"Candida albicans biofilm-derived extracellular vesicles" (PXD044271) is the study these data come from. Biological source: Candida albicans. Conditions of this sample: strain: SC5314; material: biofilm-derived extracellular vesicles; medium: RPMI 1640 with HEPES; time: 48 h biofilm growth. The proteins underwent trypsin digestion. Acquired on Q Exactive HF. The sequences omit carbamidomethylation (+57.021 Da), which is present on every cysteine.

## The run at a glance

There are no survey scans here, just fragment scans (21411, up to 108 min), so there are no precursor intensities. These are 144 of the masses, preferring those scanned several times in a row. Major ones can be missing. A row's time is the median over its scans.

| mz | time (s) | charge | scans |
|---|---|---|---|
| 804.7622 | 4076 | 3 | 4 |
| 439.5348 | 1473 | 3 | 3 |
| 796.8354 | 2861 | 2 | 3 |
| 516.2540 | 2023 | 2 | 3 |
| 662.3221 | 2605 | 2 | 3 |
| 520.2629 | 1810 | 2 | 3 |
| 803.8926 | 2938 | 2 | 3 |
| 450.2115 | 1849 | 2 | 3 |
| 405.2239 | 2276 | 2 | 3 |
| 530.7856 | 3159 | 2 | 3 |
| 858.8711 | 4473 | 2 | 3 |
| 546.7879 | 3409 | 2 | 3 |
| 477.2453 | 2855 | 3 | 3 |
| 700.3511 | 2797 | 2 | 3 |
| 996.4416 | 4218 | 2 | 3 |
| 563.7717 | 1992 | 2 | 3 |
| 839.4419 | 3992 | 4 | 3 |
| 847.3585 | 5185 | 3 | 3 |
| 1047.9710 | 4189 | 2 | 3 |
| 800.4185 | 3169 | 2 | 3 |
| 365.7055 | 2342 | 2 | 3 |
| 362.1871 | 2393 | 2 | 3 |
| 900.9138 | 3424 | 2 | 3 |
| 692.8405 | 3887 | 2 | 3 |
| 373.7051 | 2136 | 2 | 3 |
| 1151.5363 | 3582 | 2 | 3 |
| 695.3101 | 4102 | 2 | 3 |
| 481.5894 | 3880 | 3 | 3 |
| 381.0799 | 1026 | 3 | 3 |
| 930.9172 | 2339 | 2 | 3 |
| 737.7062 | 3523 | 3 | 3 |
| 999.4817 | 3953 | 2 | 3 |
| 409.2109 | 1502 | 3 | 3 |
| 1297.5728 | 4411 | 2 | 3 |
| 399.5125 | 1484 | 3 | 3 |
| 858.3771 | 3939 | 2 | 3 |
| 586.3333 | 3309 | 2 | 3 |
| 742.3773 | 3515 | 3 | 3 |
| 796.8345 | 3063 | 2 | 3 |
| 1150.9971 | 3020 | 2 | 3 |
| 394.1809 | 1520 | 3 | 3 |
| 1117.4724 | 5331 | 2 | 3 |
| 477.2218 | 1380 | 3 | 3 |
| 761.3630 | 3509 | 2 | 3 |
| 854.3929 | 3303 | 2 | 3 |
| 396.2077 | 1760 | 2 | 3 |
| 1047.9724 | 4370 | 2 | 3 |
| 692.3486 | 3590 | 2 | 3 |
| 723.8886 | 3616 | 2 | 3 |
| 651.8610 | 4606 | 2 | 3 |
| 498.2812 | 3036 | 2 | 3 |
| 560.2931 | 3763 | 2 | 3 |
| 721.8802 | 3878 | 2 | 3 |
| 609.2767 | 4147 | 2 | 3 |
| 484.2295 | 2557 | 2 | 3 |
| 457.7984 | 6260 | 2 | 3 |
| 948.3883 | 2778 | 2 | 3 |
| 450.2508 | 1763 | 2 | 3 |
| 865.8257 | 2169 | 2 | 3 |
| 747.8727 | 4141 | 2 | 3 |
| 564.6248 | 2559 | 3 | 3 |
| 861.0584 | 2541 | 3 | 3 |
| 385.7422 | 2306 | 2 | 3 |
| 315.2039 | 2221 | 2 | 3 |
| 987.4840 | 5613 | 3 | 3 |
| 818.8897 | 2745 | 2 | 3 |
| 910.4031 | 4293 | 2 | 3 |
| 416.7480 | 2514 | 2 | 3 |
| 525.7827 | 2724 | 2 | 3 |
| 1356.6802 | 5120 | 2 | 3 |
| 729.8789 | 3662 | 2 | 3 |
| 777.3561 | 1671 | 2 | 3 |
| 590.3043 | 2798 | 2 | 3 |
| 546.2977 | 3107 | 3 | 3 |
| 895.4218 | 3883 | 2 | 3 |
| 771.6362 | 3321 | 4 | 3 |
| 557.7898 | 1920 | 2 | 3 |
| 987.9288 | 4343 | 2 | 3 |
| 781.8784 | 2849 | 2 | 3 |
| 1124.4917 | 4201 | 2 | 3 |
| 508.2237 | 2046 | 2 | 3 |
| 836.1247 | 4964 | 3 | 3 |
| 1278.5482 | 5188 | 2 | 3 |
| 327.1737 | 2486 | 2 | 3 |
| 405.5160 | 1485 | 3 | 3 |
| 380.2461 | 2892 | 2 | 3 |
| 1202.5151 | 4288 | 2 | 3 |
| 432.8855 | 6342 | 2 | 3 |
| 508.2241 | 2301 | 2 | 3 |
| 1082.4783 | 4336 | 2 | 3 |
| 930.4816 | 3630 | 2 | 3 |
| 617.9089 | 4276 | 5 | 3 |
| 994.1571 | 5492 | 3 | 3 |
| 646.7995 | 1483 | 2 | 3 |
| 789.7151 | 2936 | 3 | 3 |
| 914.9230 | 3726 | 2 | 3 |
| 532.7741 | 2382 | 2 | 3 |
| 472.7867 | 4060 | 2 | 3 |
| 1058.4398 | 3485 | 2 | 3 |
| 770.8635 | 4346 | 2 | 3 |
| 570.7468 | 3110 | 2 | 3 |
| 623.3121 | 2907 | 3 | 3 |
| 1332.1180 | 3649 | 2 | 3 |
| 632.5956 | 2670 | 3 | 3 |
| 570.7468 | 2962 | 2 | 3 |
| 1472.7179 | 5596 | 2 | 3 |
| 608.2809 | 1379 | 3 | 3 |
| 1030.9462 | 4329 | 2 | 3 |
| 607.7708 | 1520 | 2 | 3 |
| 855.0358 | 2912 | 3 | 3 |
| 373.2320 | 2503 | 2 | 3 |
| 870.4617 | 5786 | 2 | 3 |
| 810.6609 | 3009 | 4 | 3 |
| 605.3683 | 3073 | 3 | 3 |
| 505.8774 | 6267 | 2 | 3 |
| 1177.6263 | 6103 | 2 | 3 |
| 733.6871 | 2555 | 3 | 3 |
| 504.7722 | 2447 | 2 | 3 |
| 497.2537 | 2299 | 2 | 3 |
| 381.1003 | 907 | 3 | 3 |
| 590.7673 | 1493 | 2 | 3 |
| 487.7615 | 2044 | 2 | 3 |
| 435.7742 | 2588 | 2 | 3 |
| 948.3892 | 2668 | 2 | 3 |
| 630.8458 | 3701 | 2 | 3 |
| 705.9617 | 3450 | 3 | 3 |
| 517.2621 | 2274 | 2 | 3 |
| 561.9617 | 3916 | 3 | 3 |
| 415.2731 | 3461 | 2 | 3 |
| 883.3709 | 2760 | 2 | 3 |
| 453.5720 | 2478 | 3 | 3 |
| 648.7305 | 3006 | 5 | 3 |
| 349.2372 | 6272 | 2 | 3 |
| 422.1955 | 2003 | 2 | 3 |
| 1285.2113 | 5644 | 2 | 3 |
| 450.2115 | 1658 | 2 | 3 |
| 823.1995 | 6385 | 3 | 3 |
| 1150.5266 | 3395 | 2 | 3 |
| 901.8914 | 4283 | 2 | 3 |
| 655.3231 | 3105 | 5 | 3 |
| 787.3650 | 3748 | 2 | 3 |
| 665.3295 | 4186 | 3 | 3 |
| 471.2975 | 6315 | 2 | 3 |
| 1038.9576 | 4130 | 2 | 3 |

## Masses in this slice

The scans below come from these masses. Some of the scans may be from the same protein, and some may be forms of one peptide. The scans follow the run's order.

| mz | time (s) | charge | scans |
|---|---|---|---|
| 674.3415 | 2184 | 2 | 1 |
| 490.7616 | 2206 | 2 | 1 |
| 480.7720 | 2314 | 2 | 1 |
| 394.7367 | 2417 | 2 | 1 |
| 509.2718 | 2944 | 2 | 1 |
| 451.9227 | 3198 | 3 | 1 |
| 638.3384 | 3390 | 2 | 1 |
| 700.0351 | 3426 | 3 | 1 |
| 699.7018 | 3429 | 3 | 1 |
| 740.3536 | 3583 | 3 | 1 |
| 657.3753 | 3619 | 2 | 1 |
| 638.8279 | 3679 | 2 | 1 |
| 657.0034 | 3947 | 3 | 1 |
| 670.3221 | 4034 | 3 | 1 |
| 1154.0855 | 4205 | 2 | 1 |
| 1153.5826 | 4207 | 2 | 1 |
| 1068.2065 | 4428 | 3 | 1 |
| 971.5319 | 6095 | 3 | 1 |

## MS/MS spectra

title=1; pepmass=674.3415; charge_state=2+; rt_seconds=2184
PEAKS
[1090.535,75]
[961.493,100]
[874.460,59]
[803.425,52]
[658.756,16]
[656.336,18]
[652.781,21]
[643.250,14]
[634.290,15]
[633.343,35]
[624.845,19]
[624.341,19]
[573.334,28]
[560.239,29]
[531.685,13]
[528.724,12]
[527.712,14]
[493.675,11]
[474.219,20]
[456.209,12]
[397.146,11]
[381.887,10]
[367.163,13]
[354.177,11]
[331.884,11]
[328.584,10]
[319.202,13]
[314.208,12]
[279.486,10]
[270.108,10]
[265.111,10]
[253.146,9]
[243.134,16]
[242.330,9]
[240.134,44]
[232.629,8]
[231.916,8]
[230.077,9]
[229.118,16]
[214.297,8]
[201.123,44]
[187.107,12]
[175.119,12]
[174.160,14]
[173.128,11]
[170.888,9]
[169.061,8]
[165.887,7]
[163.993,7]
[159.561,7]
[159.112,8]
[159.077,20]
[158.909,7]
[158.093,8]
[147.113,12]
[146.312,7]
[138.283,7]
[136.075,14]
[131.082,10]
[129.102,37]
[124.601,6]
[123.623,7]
Assignments: y1 at 147.113, y7 at 573.334, y9 at 803.425, y10 at 874.460, y11 at 961.493, y12 at 1090.535, b2 at 159.077, b5 at 474.219, y1-18 at 129.102, b3-18 at 240.134, b5-18 at 456.209, a2 at 131.082
Proposed sequence: ASVESAETAGAGGIK
Confidence: firm
Lower-ranked matches: -
Protein: Pho88p (PHO88, A0A1D8PTX9)

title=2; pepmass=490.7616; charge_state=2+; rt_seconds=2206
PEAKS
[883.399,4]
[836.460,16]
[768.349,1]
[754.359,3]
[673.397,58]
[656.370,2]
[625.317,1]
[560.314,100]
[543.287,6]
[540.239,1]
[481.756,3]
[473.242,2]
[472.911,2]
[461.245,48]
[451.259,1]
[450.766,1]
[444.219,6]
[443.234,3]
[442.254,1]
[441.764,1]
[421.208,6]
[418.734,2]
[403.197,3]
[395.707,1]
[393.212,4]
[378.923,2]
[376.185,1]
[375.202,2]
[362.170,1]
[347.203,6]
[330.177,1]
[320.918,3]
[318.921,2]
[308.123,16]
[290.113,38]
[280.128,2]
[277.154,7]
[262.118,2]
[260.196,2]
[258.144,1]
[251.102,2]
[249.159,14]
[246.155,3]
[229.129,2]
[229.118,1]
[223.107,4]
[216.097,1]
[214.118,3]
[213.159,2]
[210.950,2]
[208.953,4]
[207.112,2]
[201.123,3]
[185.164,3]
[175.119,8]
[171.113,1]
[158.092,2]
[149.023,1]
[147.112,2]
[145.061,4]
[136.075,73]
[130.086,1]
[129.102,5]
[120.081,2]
Assignments: y1 at 175.119, y2 at 246.155, y3 at 347.203, y4 at 461.245, y5 at 560.314, y6 at 673.397, y7 at 836.460, y7^2 at 418.734, b2 at 145.061, b3 at 308.123, b4 at 421.208, y1-17 at 158.092, y2-17 at 229.129, y3-17 at 330.177, y4-18 at 443.234, y4-17 at 444.219, y5-17 at 543.287, y6-17 at 656.370, b3-18 at 290.113, b4-18 at 403.197, a3 at 280.128, a4 at 393.212, prec-18^2 at 481.756, internal-LV-28 at 185.164, internal-LV at 213.159, internal-VN at 214.118, internal-NT at 216.097, internal-SY-28 at 223.107, internal-YL-28 at 249.159, internal-SY at 251.102, internal-YL at 277.154, immonium Y at 136.075
Proposed sequence: GSYLVNTAR
Confidence: firm
Lower-ranked matches: -
Protein: Formate dehydrogenase (FDH1, Q59QN6)

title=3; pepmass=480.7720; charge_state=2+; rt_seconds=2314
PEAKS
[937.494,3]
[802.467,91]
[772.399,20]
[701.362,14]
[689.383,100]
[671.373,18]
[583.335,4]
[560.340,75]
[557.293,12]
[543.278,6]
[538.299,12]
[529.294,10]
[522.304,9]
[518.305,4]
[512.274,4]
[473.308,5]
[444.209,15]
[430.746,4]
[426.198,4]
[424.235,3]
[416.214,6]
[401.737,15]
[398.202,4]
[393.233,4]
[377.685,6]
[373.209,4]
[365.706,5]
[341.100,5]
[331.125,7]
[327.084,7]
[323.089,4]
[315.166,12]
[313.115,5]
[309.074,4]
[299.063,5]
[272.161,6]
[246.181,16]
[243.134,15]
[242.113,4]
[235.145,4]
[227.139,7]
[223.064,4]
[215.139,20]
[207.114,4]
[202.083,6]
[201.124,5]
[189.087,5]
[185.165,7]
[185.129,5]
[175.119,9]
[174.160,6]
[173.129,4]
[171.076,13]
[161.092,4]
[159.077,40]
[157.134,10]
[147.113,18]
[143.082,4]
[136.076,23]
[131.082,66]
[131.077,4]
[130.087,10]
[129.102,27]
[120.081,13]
Assignments: y1 at 147.113, y2 at 246.181, y4 at 473.308, y5 at 560.340, y6 at 689.383, y7 at 802.467, y7^2 at 401.737, b2 at 159.077, b3 at 272.161, y1-18 at 129.102, y1-17 at 130.087, y6-18 at 671.373, a2 at 131.082, internal-AL-28 at 157.134, internal-AL at 185.129, internal-SN at 202.083, internal-LE-28 at 215.139, internal-LE at 243.134, internal-ESN-18 at 313.115, internal-SNI at 315.166, internal-ESN at 331.125, internal-LESN at 444.209
Proposed sequence: SALESNIVK
Confidence: firm
Lower-ranked matches: -
Protein: Pho88p (PHO88, A0A1D8PTX9)

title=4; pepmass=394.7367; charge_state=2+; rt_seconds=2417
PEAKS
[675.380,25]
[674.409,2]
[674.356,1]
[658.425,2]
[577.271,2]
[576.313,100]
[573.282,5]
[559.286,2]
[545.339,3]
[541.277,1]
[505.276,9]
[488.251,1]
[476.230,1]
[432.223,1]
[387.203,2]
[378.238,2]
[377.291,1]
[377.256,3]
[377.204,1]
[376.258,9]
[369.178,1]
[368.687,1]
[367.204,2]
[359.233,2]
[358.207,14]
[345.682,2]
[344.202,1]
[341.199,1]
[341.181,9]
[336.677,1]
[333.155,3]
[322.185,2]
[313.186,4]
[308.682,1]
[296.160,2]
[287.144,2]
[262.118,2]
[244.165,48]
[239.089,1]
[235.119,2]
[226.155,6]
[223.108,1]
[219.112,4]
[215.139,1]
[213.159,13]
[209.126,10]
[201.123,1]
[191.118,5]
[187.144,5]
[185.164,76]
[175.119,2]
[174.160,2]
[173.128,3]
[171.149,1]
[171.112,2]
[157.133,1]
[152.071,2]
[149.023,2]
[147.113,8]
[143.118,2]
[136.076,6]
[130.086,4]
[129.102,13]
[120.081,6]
Assignments: y1 at 147.113, y2 at 244.165, y3 at 358.207, y4 at 505.276, y5 at 576.313, y6 at 675.380, b2 at 213.159, y1-18 at 129.102, y1-17 at 130.086, y2-18 at 226.155, y3-17 at 341.181, y4-17 at 488.251, y5-17 at 559.286, a2 at 185.164, internal-VA-28 at 143.118, internal-VA at 171.112, internal-AF-28 at 191.118, internal-AF at 219.112, internal-FN at 262.118, internal-AFN at 333.155, internal-VAFN at 432.223, immonium F at 120.081
Proposed sequence: LVAFNPK
Confidence: firm
Lower-ranked matches: -
Protein: Formate dehydrogenase (FDH1, Q59QN6)

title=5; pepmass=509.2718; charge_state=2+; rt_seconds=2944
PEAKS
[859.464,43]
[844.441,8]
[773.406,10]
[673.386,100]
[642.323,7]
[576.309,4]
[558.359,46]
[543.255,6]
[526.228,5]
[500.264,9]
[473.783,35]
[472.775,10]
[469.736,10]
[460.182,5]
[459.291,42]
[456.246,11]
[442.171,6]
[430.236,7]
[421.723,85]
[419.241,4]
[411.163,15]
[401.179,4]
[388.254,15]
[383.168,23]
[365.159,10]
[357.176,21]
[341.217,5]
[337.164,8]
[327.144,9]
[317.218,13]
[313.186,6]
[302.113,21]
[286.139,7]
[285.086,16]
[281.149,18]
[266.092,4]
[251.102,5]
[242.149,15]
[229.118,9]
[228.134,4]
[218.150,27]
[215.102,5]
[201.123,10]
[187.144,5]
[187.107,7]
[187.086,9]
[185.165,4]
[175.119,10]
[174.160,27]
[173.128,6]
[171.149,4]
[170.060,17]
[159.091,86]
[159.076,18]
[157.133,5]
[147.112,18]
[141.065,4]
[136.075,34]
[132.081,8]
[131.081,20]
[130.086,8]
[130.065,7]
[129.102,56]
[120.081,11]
Assignments: y1 at 147.112, y2 at 218.150, y3 at 317.218, y4 at 388.254, y5 at 459.291, y6 at 558.359, y7 at 673.386, y8 at 859.464, y8^2 at 430.236, b2 at 159.076, b4 at 460.182, y1-18 at 129.102, y1-17 at 130.086, y2-17 at 201.123, y8-17^2 at 421.723, b2-18 at 141.065, b3-18 at 327.144, b4-18 at 442.171, a2 at 131.081, prec-18^2 at 500.264, internal-DV-28 at 187.107, internal-DV at 215.102, internal-VAA at 242.149, internal-DVA at 286.139, internal-WD at 302.113, internal-AAVA at 313.186, internal-VAAV at 341.217, internal-DVAA at 357.176, internal-WDV at 401.179, immonium W at 159.091
Proposed sequence: GTWDVAAVAK
Confidence: firm
Lower-ranked matches: -
Protein: Formate dehydrogenase (FDH1, Q59QN6)

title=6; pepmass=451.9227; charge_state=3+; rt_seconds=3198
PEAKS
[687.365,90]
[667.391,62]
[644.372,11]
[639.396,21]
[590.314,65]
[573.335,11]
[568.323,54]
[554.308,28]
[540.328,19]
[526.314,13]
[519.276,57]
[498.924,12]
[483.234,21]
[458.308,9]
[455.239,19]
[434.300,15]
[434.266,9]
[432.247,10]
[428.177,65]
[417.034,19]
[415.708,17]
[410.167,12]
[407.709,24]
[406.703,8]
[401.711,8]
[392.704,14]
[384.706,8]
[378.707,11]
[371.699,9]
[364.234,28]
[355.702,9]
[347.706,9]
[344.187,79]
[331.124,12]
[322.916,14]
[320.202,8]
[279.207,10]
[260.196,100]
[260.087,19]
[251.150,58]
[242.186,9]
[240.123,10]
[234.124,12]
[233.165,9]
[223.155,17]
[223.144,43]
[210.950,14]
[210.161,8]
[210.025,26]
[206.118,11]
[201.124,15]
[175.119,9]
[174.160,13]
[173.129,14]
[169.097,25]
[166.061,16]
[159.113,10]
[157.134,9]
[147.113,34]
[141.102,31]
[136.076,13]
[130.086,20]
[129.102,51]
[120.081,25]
Assignments: y1 at 147.113, y2 at 260.196, y4 at 432.247, y5 at 519.276, y6 at 590.314, y7 at 687.365, y7^2 at 344.187, b2 at 251.150, b3 at 364.234, b5 at 568.323, b6 at 667.391, y1-18 at 129.102, y1-17 at 130.086, y2-18 at 242.186, a2 at 223.155, a5 at 540.328, a6 at 639.396, internal-PA-28 at 141.102, internal-PA at 169.097, internal-SGD at 260.087, internal-ASGD at 331.124, internal-PASGD at 428.177, internal-HLFG at 455.239, immonium F at 120.081
Proposed sequence: IHLFGVPASGDLK
Confidence: firm
Lower-ranked matches: -
Protein: Pho88p (PHO88, A0A1D8PTX9)

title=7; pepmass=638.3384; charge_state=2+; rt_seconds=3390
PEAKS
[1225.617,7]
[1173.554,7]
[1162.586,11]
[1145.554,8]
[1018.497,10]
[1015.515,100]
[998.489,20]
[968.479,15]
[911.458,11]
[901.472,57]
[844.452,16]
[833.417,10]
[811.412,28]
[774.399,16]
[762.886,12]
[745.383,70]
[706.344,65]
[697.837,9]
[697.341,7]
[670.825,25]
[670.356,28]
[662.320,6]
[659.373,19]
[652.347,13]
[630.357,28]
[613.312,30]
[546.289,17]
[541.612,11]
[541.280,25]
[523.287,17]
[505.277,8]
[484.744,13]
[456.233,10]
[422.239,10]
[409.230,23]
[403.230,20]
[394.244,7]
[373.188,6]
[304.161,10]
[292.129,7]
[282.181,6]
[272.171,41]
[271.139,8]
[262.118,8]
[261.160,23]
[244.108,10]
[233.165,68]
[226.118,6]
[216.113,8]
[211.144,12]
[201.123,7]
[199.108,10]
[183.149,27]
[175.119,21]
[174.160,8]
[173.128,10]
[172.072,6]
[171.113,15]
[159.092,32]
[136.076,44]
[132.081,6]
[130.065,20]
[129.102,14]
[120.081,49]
Assignments: y1 at 175.119, y2 at 304.161, y3 at 403.230, y5 at 630.357, y6 at 745.383, y7 at 844.452, y8 at 901.472, y9 at 1015.515, y10 at 1162.586, b2 at 261.160, y9-17 at 998.489, y10-17 at 1145.554, a2 at 233.165, internal-NGV at 271.139, immonium F at 120.081
Proposed sequence: LFNGVDNIVER
Confidence: firm
Lower-ranked matches: -
Protein: Formate dehydrogenase (FDH1, Q59QN6)

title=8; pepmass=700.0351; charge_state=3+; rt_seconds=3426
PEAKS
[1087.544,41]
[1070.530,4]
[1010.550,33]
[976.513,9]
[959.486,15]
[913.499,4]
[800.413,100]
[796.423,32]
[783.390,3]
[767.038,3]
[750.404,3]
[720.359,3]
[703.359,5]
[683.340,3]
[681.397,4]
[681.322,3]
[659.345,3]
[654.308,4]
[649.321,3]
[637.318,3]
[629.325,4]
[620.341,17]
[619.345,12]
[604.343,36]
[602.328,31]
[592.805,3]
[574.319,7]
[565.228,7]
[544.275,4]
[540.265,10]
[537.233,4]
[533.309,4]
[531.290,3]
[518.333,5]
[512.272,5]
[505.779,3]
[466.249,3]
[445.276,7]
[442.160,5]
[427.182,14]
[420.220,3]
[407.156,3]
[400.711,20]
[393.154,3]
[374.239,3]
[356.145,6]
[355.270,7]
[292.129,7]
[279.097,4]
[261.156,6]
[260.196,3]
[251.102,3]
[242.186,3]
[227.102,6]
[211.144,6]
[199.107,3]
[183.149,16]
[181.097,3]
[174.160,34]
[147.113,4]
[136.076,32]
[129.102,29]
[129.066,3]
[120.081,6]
Assignments: y1 at 147.113, y2 at 261.156, y3 at 374.239, y4 at 445.276, y5 at 574.319, y6 at 703.359, y7 at 800.413, y7^2 at 400.711, y8 at 913.499, y9 at 1010.550, y9^2 at 505.779, b2 at 242.186, b3 at 355.270, b4 at 518.333, b5 at 681.397, b6 at 796.423, b7 at 959.486, b8 at 1087.544, b8^2 at 544.275, b9^2 at 592.805, y1-18 at 129.102, y7-17 at 783.390, internal-PL-28 at 183.149, internal-PE-28 at 199.107, internal-PL at 211.144, internal-PE at 227.102, internal-YD-28 at 251.102, internal-YD at 279.097, internal-YQ at 292.129, internal-PEE at 356.145, internal-DYQ at 407.156, internal-PEEA at 427.182, internal-YYD at 442.160, internal-PEEAI at 540.265, internal-PLPEEA at 637.318, internal-PEEAIN at 654.308, immonium Y at 136.076
Proposed sequence: KLLYYDYQPLPEEAINK selected as M+1
Confidence: firm
Lower-ranked matches: -
Protein: Formate dehydrogenase (FDH1, Q59QN6)

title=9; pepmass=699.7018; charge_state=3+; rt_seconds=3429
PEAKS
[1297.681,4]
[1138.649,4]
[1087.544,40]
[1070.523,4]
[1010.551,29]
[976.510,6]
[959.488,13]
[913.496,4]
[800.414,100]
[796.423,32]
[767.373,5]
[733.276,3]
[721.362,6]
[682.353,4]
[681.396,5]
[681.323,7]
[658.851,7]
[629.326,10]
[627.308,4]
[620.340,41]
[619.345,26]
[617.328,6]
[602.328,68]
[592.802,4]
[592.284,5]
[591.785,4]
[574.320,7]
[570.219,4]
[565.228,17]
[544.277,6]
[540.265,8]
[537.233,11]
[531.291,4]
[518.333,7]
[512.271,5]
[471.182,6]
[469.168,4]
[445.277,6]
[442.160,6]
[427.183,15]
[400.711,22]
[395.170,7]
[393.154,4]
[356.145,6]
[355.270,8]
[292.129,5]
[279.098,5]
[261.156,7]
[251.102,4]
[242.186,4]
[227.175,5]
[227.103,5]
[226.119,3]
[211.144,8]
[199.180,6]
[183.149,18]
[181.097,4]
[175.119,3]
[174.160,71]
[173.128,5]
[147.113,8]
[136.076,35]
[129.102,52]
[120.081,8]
Assignments: y1 at 147.113, y2 at 261.156, y4 at 445.277, y5 at 574.320, y7 at 800.414, y7^2 at 400.711, y8 at 913.496, y9 at 1010.551, b2 at 242.186, b3 at 355.270, b4 at 518.333, b5 at 681.396, b6 at 796.423, b7 at 959.488, b8 at 1087.544, b8^2 at 544.277, b9^2 at 592.802, b10 at 1297.681, y1-18 at 129.102, b8-17 at 1070.523, internal-PL-28 at 183.149, internal-LL-28 at 199.180, internal-PL at 211.144, internal-QP at 226.119, internal-PE at 227.103, internal-LL at 227.175, internal-YD-28 at 251.102, internal-YD at 279.098, internal-YQ at 292.129, internal-PEE at 356.145, internal-PEEA at 427.183, internal-YYD at 442.160, internal-PEEAI at 540.265, internal-YDYQ at 570.219, immonium Y at 136.076
Proposed sequence: KLLYYDYQPLPEEAINK
Confidence: firm
Lower-ranked matches: -
Protein: Formate dehydrogenase (FDH1, Q59QN6)

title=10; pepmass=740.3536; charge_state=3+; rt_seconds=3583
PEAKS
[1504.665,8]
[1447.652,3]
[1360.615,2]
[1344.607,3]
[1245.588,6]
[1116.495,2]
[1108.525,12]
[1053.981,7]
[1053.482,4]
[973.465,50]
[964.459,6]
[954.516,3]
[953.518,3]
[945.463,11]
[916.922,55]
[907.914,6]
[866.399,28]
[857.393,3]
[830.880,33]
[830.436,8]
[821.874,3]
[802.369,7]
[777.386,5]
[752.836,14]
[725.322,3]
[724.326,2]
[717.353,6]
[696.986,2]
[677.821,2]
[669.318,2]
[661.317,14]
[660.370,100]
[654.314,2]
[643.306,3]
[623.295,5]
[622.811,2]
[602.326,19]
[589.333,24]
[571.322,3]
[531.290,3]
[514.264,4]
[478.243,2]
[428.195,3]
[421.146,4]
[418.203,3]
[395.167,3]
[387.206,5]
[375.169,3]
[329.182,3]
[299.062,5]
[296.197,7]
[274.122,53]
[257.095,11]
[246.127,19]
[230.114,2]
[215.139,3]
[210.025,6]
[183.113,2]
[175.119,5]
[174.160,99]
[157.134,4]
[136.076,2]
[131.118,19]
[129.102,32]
Assignments: y1 at 175.119, y3 at 418.203, y4 at 531.290, y5 at 602.326, y6 at 717.353, y7 at 830.436, y8 at 945.463, y9 at 1108.525, y10 at 1245.588, y10^2 at 623.295, y11 at 1360.615, y12 at 1447.652, y12^2 at 724.326, y13 at 1504.665, y13^2 at 752.836, y14^2 at 802.369, y15^2 at 830.880, y16^2 at 866.399, y17^2 at 916.922, y18^2 at 973.465, y19^2 at 1053.482, b2 at 274.122, b3 at 387.206, y4-17 at 514.264, y15-18^2 at 821.874, y16-18^2 at 857.393, y17-18^2 at 907.914, y18-18^2 at 964.459, a2 at 246.127, internal-IT at 215.139, internal-TAG at 230.114, internal-TAGV at 329.182, internal-CIT at 375.169, immonium Y at 136.076, y19^2 M+1 at 1053.981
Proposed sequence: LCITAGVGSDHYDLDALNER
Confidence: firm
Lower-ranked matches: -
Protein: Formate dehydrogenase (FDH1, Q59QN6)

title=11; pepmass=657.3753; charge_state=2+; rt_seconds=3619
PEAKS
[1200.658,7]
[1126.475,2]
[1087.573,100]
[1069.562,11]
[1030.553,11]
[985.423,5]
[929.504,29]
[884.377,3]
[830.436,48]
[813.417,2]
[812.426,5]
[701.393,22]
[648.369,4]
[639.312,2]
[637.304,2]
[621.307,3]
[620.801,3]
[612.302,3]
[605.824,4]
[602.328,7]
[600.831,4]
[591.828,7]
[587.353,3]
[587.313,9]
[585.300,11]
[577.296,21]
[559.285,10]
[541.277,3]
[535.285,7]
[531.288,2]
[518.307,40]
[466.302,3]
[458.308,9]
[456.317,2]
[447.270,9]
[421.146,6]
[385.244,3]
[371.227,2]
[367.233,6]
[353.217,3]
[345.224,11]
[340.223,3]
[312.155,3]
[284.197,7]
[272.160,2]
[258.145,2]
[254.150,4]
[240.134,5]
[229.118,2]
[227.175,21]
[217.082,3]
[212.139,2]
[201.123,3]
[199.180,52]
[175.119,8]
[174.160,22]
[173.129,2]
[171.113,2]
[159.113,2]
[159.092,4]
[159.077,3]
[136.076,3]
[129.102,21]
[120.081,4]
Assignments: y1 at 175.119, y3 at 345.224, y4 at 458.308, y5 at 587.353, y6 at 701.393, y7 at 830.436, y8 at 929.504, y9 at 1030.553, y10 at 1087.573, y11 at 1200.658, y11^2 at 600.831, b2 at 227.175, b3 at 284.197, b4 at 385.244, y7-18 at 812.426, y7-17 at 813.417, y10-18 at 1069.562, y10-18^2 at 535.285, y11-18^2 at 591.828, b4-18 at 367.233, b5-18 at 466.302, a2 at 199.180, prec-18^2 at 648.369, internal-GT at 159.077, internal-LG at 171.113, internal-TV-28 at 173.129, internal-TV at 201.123, internal-VE at 229.118, internal-GTV-18 at 240.134, internal-LGT-18 at 254.150, internal-GTV at 258.145, internal-LGT at 272.160, internal-LGTV at 371.227
Proposed sequence: LLGTVENELGIR
Confidence: firm
Lower-ranked matches: -
Protein: Formate dehydrogenase (FDH1, Q59QN6)

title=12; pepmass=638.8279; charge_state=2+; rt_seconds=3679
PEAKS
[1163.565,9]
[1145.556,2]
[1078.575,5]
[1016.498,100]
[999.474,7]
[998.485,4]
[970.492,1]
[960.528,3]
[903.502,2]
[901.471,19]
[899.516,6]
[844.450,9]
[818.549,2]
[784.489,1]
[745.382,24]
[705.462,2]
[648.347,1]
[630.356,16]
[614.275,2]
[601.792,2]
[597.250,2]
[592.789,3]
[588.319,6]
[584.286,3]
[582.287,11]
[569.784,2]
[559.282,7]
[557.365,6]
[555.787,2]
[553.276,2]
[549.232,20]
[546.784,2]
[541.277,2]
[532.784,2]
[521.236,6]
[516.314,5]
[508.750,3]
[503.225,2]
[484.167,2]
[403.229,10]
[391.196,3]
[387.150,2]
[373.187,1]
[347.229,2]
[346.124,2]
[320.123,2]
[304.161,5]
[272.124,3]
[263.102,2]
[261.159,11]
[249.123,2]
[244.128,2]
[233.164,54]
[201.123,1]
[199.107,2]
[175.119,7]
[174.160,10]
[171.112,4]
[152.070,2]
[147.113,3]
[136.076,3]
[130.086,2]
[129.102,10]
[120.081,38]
Compared with scan 7, this peptide measures about 0.98 Da heavier. Shared peaks include that scan's b2, y1, y2, y3, y5, y6, y7 and y8. Moved by the same mass: scan 7's y9 to 1016.498, y10 to 1163.565.
Assignments: y1 at 175.119, y2 at 304.161, y3 at 403.229, y4 at 516.314, y5 at 630.356, y6 at 745.382, y7 at 844.450, y8 at 901.471, y9 at 1016.498, y9^2 at 508.750, y10 at 1163.565, y10^2 at 582.287, b2 at 261.159, y9-18 at 998.485, y9-17 at 999.474, y10-18 at 1145.556, a2 at 233.164, internal-FN[Deamidated] at 263.102, internal-N[Deamidated]GV at 272.124, internal-FN[Deamidated]G at 320.123, internal-N[Deamidated]GVD at 387.150, immonium F at 120.081
Proposed sequence: LFN[Deamidated]GVDNIVER
Confidence: firm
Lower-ranked matches: -
Protein: Formate dehydrogenase (FDH1, Q59QN6)

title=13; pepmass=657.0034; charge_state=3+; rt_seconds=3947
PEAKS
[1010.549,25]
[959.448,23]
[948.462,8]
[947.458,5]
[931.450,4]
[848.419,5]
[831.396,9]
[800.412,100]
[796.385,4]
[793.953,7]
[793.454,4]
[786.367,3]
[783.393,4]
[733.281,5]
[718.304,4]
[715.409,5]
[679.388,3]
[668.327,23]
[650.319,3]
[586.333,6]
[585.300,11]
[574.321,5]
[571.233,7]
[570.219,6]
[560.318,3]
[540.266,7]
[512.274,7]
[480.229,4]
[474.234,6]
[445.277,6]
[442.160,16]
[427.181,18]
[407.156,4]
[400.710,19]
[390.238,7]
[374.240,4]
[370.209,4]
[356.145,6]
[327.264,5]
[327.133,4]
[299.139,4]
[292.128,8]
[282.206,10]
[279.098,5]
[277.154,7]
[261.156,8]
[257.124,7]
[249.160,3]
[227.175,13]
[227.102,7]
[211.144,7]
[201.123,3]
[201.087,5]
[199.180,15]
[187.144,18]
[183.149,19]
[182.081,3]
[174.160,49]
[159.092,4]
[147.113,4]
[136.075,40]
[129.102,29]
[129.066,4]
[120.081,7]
Against scan 9, this peptide measures about 128.10 Da lighter. Recurring here: that scan's y1, y2, y4, y5, y7, y7^2 and y9. Shifted by that mass: that scan's b3 to 227.175 (b2 here), b4 to 390.238 (b3 here), b6 to 668.327 (b5 here), b7 to 831.396 (b6 here), b8 to 959.448 (b7 here).
Assignments: y1 at 147.113, y2 at 261.156, y3 at 374.240, y4 at 445.277, y5 at 574.321, y7 at 800.412, y7^2 at 400.710, y9 at 1010.549, b2 at 227.175, b3 at 390.238, b5 at 668.327, b6 at 831.396, b7 at 959.448, y1-18 at 129.102, y7-17 at 783.393, b5-18 at 650.319, a2 at 199.180, a7 at 931.450, internal-PL-28 at 183.149, internal-EA at 201.087, internal-PL at 211.144, internal-PE at 227.102, internal-LY-28 at 249.160, internal-LY at 277.154, internal-YD at 279.098, internal-YQ at 292.128, internal-YY-28 at 299.139, internal-YY at 327.133, internal-PEE at 356.145, internal-DYQ at 407.156, internal-PEEA at 427.181, internal-YYD at 442.160, internal-PEEAI at 540.266, internal-YDYQ at 570.219, immonium Y at 136.075
Proposed sequence: LLYYDYQPLPEEAINK
Confidence: firm
Lower-ranked matches: -
Protein: Formate dehydrogenase (FDH1, Q59QN6)

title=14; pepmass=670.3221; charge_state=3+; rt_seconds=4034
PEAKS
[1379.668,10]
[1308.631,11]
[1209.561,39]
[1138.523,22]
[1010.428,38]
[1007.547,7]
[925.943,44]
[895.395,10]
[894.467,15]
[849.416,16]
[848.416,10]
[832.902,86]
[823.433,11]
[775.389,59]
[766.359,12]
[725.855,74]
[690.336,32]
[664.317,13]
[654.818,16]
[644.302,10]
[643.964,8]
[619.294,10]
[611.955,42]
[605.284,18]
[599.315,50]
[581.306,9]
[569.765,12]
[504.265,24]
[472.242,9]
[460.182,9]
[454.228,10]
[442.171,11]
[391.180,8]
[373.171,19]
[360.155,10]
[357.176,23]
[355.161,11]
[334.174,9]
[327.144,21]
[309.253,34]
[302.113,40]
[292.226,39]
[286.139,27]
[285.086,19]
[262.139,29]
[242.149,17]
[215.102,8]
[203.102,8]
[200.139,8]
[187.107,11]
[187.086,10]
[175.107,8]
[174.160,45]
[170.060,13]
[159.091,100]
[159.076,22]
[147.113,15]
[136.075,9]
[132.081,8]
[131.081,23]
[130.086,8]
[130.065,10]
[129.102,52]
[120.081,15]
Against scan 5, this peptide measures about 991.42 Da heavier. Recurring here: that scan's b2, b4 and y1. Shifted by that mass, divided by the ion's charge: that scan's y2 to 1209.561 (y10 here), y3 to 1308.631 (y11 here), y4 to 1379.668 (y12 here), y8^2 to 925.943 (y16^2 here).
Assignments: y1 at 147.113, y2 at 262.139, y3 at 391.180, y4 at 504.265, y5 at 619.294, y6 at 766.359, y7 at 895.395, y8 at 1010.428, y9 at 1138.523, y9^2 at 569.765, y10 at 1209.561, y10^2 at 605.284, y11 at 1308.631, y11^2 at 654.818, y12 at 1379.668, y12^2 at 690.336, y13^2 at 725.855, y14^2 at 775.389, y15^2 at 832.902, y16^2 at 925.943, b2 at 159.076, b4 at 460.182, y1-18 at 129.102, y1-17 at 130.086, y3-18 at 373.171, y3-18^2 at 187.086, b3-18 at 327.144, b4-18 at 442.171, a2 at 131.081, prec-18^3 at 664.317, internal-DV-28 at 187.107, internal-AK at 200.139, internal-DV at 215.102, internal-VAA at 242.149, internal-DVA at 286.139, internal-WD at 302.113, internal-DVAA at 357.176, immonium F at 120.081, immonium W at 159.091
Proposed sequence: GTWDVAAVAKDEFDLEDK
Confidence: firm
Lower-ranked matches: -
Protein: Formate dehydrogenase (FDH1, Q59QN6)

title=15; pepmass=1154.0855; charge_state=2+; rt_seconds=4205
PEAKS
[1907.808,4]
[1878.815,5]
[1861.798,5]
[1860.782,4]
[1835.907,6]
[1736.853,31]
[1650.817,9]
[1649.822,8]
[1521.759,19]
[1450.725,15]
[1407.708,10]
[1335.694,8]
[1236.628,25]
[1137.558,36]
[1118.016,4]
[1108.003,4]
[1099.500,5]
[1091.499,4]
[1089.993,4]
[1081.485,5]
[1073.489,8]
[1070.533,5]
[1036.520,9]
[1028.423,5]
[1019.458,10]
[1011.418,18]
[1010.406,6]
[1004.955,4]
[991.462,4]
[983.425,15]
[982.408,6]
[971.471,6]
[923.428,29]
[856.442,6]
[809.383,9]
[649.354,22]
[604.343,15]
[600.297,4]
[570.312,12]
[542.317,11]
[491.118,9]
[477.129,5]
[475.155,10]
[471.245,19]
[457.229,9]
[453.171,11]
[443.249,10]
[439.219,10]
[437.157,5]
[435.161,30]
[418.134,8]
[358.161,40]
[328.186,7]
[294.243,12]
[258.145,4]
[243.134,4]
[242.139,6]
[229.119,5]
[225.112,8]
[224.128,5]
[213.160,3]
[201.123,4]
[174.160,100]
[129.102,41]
Assignments: y3 at 439.219, y5 at 649.354, y6 at 809.383, y7 at 923.428, y8 at 1036.520, y9 at 1137.558, y10 at 1236.628, y11 at 1335.694, y12 at 1450.725, y13 at 1521.759, y14 at 1649.822, y15 at 1736.853, y16 at 1835.907, b2 at 243.134, b3 at 358.161, b4 at 471.245, b5 at 570.312, b8 at 856.442, b9 at 971.471, b10 at 1070.533, y1-18 at 129.102, y2-18 at 258.145, a4 at 443.249, a5 at 542.317, internal-VT at 201.123, internal-LV at 213.160, internal-DL at 229.119, internal-DLV at 328.186, internal-EDLV at 457.229, y14 M+1 at 1650.817
Proposed sequence: LEDLVSQADVVTINCPLYEK selected as M+1
Confidence: fair
Lower-ranked matches: LEDLVSQADVVTLNCPLYEK selected as M+1 (speculative)
Mass alone cannot separate the I and L versions.
Protein: Formate dehydrogenase (FDH1, Q59QN6)

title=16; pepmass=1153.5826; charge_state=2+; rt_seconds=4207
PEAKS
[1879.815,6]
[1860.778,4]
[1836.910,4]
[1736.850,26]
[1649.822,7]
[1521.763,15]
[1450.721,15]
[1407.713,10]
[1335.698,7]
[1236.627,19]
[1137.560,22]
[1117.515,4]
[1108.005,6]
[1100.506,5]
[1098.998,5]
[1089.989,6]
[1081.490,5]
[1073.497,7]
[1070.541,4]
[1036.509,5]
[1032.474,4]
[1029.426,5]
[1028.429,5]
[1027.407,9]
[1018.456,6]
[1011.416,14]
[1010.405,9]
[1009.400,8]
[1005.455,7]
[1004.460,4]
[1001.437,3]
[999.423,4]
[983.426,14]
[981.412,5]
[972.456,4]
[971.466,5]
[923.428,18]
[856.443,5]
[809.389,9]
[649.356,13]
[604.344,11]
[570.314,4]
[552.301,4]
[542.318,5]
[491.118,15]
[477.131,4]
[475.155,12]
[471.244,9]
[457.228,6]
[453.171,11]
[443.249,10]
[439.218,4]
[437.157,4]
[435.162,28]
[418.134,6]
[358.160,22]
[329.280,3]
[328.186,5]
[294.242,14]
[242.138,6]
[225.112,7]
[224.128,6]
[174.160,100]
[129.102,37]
Assignments: y3 at 439.218, y4 at 552.301, y5 at 649.356, y6 at 809.389, y7 at 923.428, y8 at 1036.509, y9 at 1137.560, y10 at 1236.627, y11 at 1335.698, y12 at 1450.721, y13 at 1521.763, y14 at 1649.822, y15 at 1736.850, b3 at 358.160, b4 at 471.244, b5 at 570.314, b8 at 856.443, b9 at 971.466, b10 at 1070.541, y1-18 at 129.102, a4 at 443.249, a5 at 542.318, internal-DLV at 328.186, internal-EDLV at 457.228
Proposed sequence: LEDLVSQADVVTINCPLYEK
Confidence: fair
Lower-ranked matches: LEDLVSQADVVTLNCPLYEK (speculative)
Mass alone cannot separate the I and L versions.
Protein: Formate dehydrogenase (FDH1, Q59QN6)

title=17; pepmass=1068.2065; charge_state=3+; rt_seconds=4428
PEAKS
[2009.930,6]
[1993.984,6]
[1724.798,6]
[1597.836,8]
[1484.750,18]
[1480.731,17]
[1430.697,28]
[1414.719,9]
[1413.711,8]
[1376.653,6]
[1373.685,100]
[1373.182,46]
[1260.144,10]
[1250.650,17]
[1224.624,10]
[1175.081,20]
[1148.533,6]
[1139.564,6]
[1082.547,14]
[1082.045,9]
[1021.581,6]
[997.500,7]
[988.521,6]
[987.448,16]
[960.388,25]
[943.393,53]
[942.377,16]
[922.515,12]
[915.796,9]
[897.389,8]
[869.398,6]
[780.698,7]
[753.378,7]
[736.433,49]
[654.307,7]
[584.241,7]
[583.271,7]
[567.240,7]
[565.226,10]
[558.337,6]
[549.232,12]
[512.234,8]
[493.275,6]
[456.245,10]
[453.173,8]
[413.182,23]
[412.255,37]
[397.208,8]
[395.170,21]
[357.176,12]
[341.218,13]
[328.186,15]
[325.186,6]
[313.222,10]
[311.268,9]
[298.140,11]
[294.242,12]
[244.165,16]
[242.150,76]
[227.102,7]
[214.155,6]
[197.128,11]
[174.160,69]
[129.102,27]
Assignments: y2 at 244.165, y4 at 412.255, y7 at 736.433, y8 at 922.515, y9 at 1021.581, y12 at 1250.650, y13 at 1413.711, y14 at 1484.750, y15 at 1597.836, y21^2 at 1082.045, y22^2 at 1139.564, y23^2 at 1175.081, y24^2 at 1224.624, y25^2 at 1260.144, y27^2 at 1373.182, y28^2 at 1430.697, b3 at 242.150, b4 at 341.218, b5 at 456.245, b8 at 753.378, y1-18 at 129.102, a3 at 214.155, a4 at 313.222, internal-PEA at 298.140, internal-PVQ at 325.186, internal-IVD at 328.186, internal-AVAD at 357.176, internal-PEAV at 397.208, internal-PVQPA at 493.275, internal-PEAVAD at 583.271, y21^2 M+1 at 1082.547, y27^2 M+1 at 1373.685, y13 M+1 at 1414.719
Proposed sequence: GAIVDPEAVADAVNSGHIAYGGDVWPVQPAPK selected as M+2
Confidence: firm
Lower-ranked matches: -
Protein: Formate dehydrogenase (FDH1, Q59QN6)

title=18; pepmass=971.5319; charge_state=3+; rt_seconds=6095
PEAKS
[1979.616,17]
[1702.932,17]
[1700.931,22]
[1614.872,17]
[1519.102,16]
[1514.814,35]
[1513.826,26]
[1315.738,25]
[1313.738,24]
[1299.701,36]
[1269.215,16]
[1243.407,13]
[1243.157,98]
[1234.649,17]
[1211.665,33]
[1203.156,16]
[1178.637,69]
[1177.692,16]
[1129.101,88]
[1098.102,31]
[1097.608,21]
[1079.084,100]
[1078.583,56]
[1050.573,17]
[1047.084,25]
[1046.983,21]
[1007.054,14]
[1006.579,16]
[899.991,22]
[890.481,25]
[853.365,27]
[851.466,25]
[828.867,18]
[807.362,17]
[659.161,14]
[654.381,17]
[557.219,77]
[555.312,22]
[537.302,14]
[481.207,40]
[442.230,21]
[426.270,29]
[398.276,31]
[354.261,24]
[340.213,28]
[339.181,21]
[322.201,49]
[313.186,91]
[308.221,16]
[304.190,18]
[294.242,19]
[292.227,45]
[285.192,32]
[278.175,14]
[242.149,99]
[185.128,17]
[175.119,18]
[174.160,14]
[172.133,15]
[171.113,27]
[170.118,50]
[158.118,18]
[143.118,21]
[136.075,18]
Assignments: y1 at 175.119, y8 at 1006.579, y11 at 1313.738, y13 at 1513.826, y16^2 at 899.991, y20^2 at 1078.583, y21^2 at 1129.101, y22^2 at 1178.637, y23^2 at 1243.157, y24^2 at 1299.701, y25^3 at 890.481, b2 at 171.113, b3 at 242.149, b4 at 313.186, b5 at 426.270, b6 at 555.312, b7 at 654.381, b13 at 1211.665, y23-17^2 at 1234.649, b6-18 at 537.302, a2 at 143.118, a4 at 285.192, a5 at 398.276, internal-IA at 185.128, y20^2 M+1 at 1079.084
Proposed sequence: GIAAIEVTGSNVVSVAEHAVM[Oxidation]TMLILIR selected as M+2
Confidence: tentative
Lower-ranked matches: GIAAIEVTGSNVVSVAEHAVMTM[Oxidation]LILIR selected as M+2 (speculative)
These differ only in where the modification sits.
Protein: Formate dehydrogenase (FDH1, Q59QN6)

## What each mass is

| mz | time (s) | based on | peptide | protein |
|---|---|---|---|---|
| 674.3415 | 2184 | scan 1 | ASVESAETAGAGGIK | PHO88 |
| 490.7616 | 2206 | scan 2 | GSYLVNTAR | FDH1 |
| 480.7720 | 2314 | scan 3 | SALESNIVK | PHO88 |
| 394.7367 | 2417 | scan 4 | LVAFNPK | FDH1 |
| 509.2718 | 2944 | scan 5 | GTWDVAAVAK | FDH1 |
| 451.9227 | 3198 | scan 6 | IHLFGVPASGDLK | PHO88 |
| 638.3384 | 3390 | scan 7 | LFNGVDNIVER | FDH1 |
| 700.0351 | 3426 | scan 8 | KLLYYDYQPLPEEAINK selected as M+1 | FDH1 |
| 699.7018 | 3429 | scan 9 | KLLYYDYQPLPEEAINK | FDH1 |
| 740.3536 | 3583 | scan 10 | LCITAGVGSDHYDLDALNER | FDH1 |
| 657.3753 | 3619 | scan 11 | LLGTVENELGIR | FDH1 |
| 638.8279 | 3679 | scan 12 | LFN[Deamidated]GVDNIVER | FDH1 |
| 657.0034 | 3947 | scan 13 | LLYYDYQPLPEEAINK | FDH1 |
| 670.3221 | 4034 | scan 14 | GTWDVAAVAKDEFDLEDK | FDH1 |
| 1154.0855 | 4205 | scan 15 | LEDLVSQADVVTINCPLYEK selected as M+1 (I or L uncertain) | FDH1 |
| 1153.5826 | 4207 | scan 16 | LEDLVSQADVVTINCPLYEK (I or L uncertain) | FDH1 |
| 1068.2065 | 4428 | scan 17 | GAIVDPEAVADAVNSGHIAYGGDVWPVQPAPK selected as M+2 | FDH1 |
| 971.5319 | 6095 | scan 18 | GIAAIEVTGSNVVSVAEHAVM[Oxidation]TMLILIR selected as M+2 (site uncertain) | FDH1 |

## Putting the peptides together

- Scans 1, 3 and 6: 3 peptides of Pho88p (PHO88, A0A1D8PTX9). These scans cover residues 130-151 and 175-189 of its 191 residues.
- Scans 2, 4, 5, 7, 8, 9, 10, 11, 12, 13, 14, 15, 16, 17 and 18: 12 peptides of Formate dehydrogenase (FDH1, Q59QN6). These scans cover residues 23-34, 91-138, 150-167, 185-208, 215-225, 229-248 and 264-304 of its 379 residues.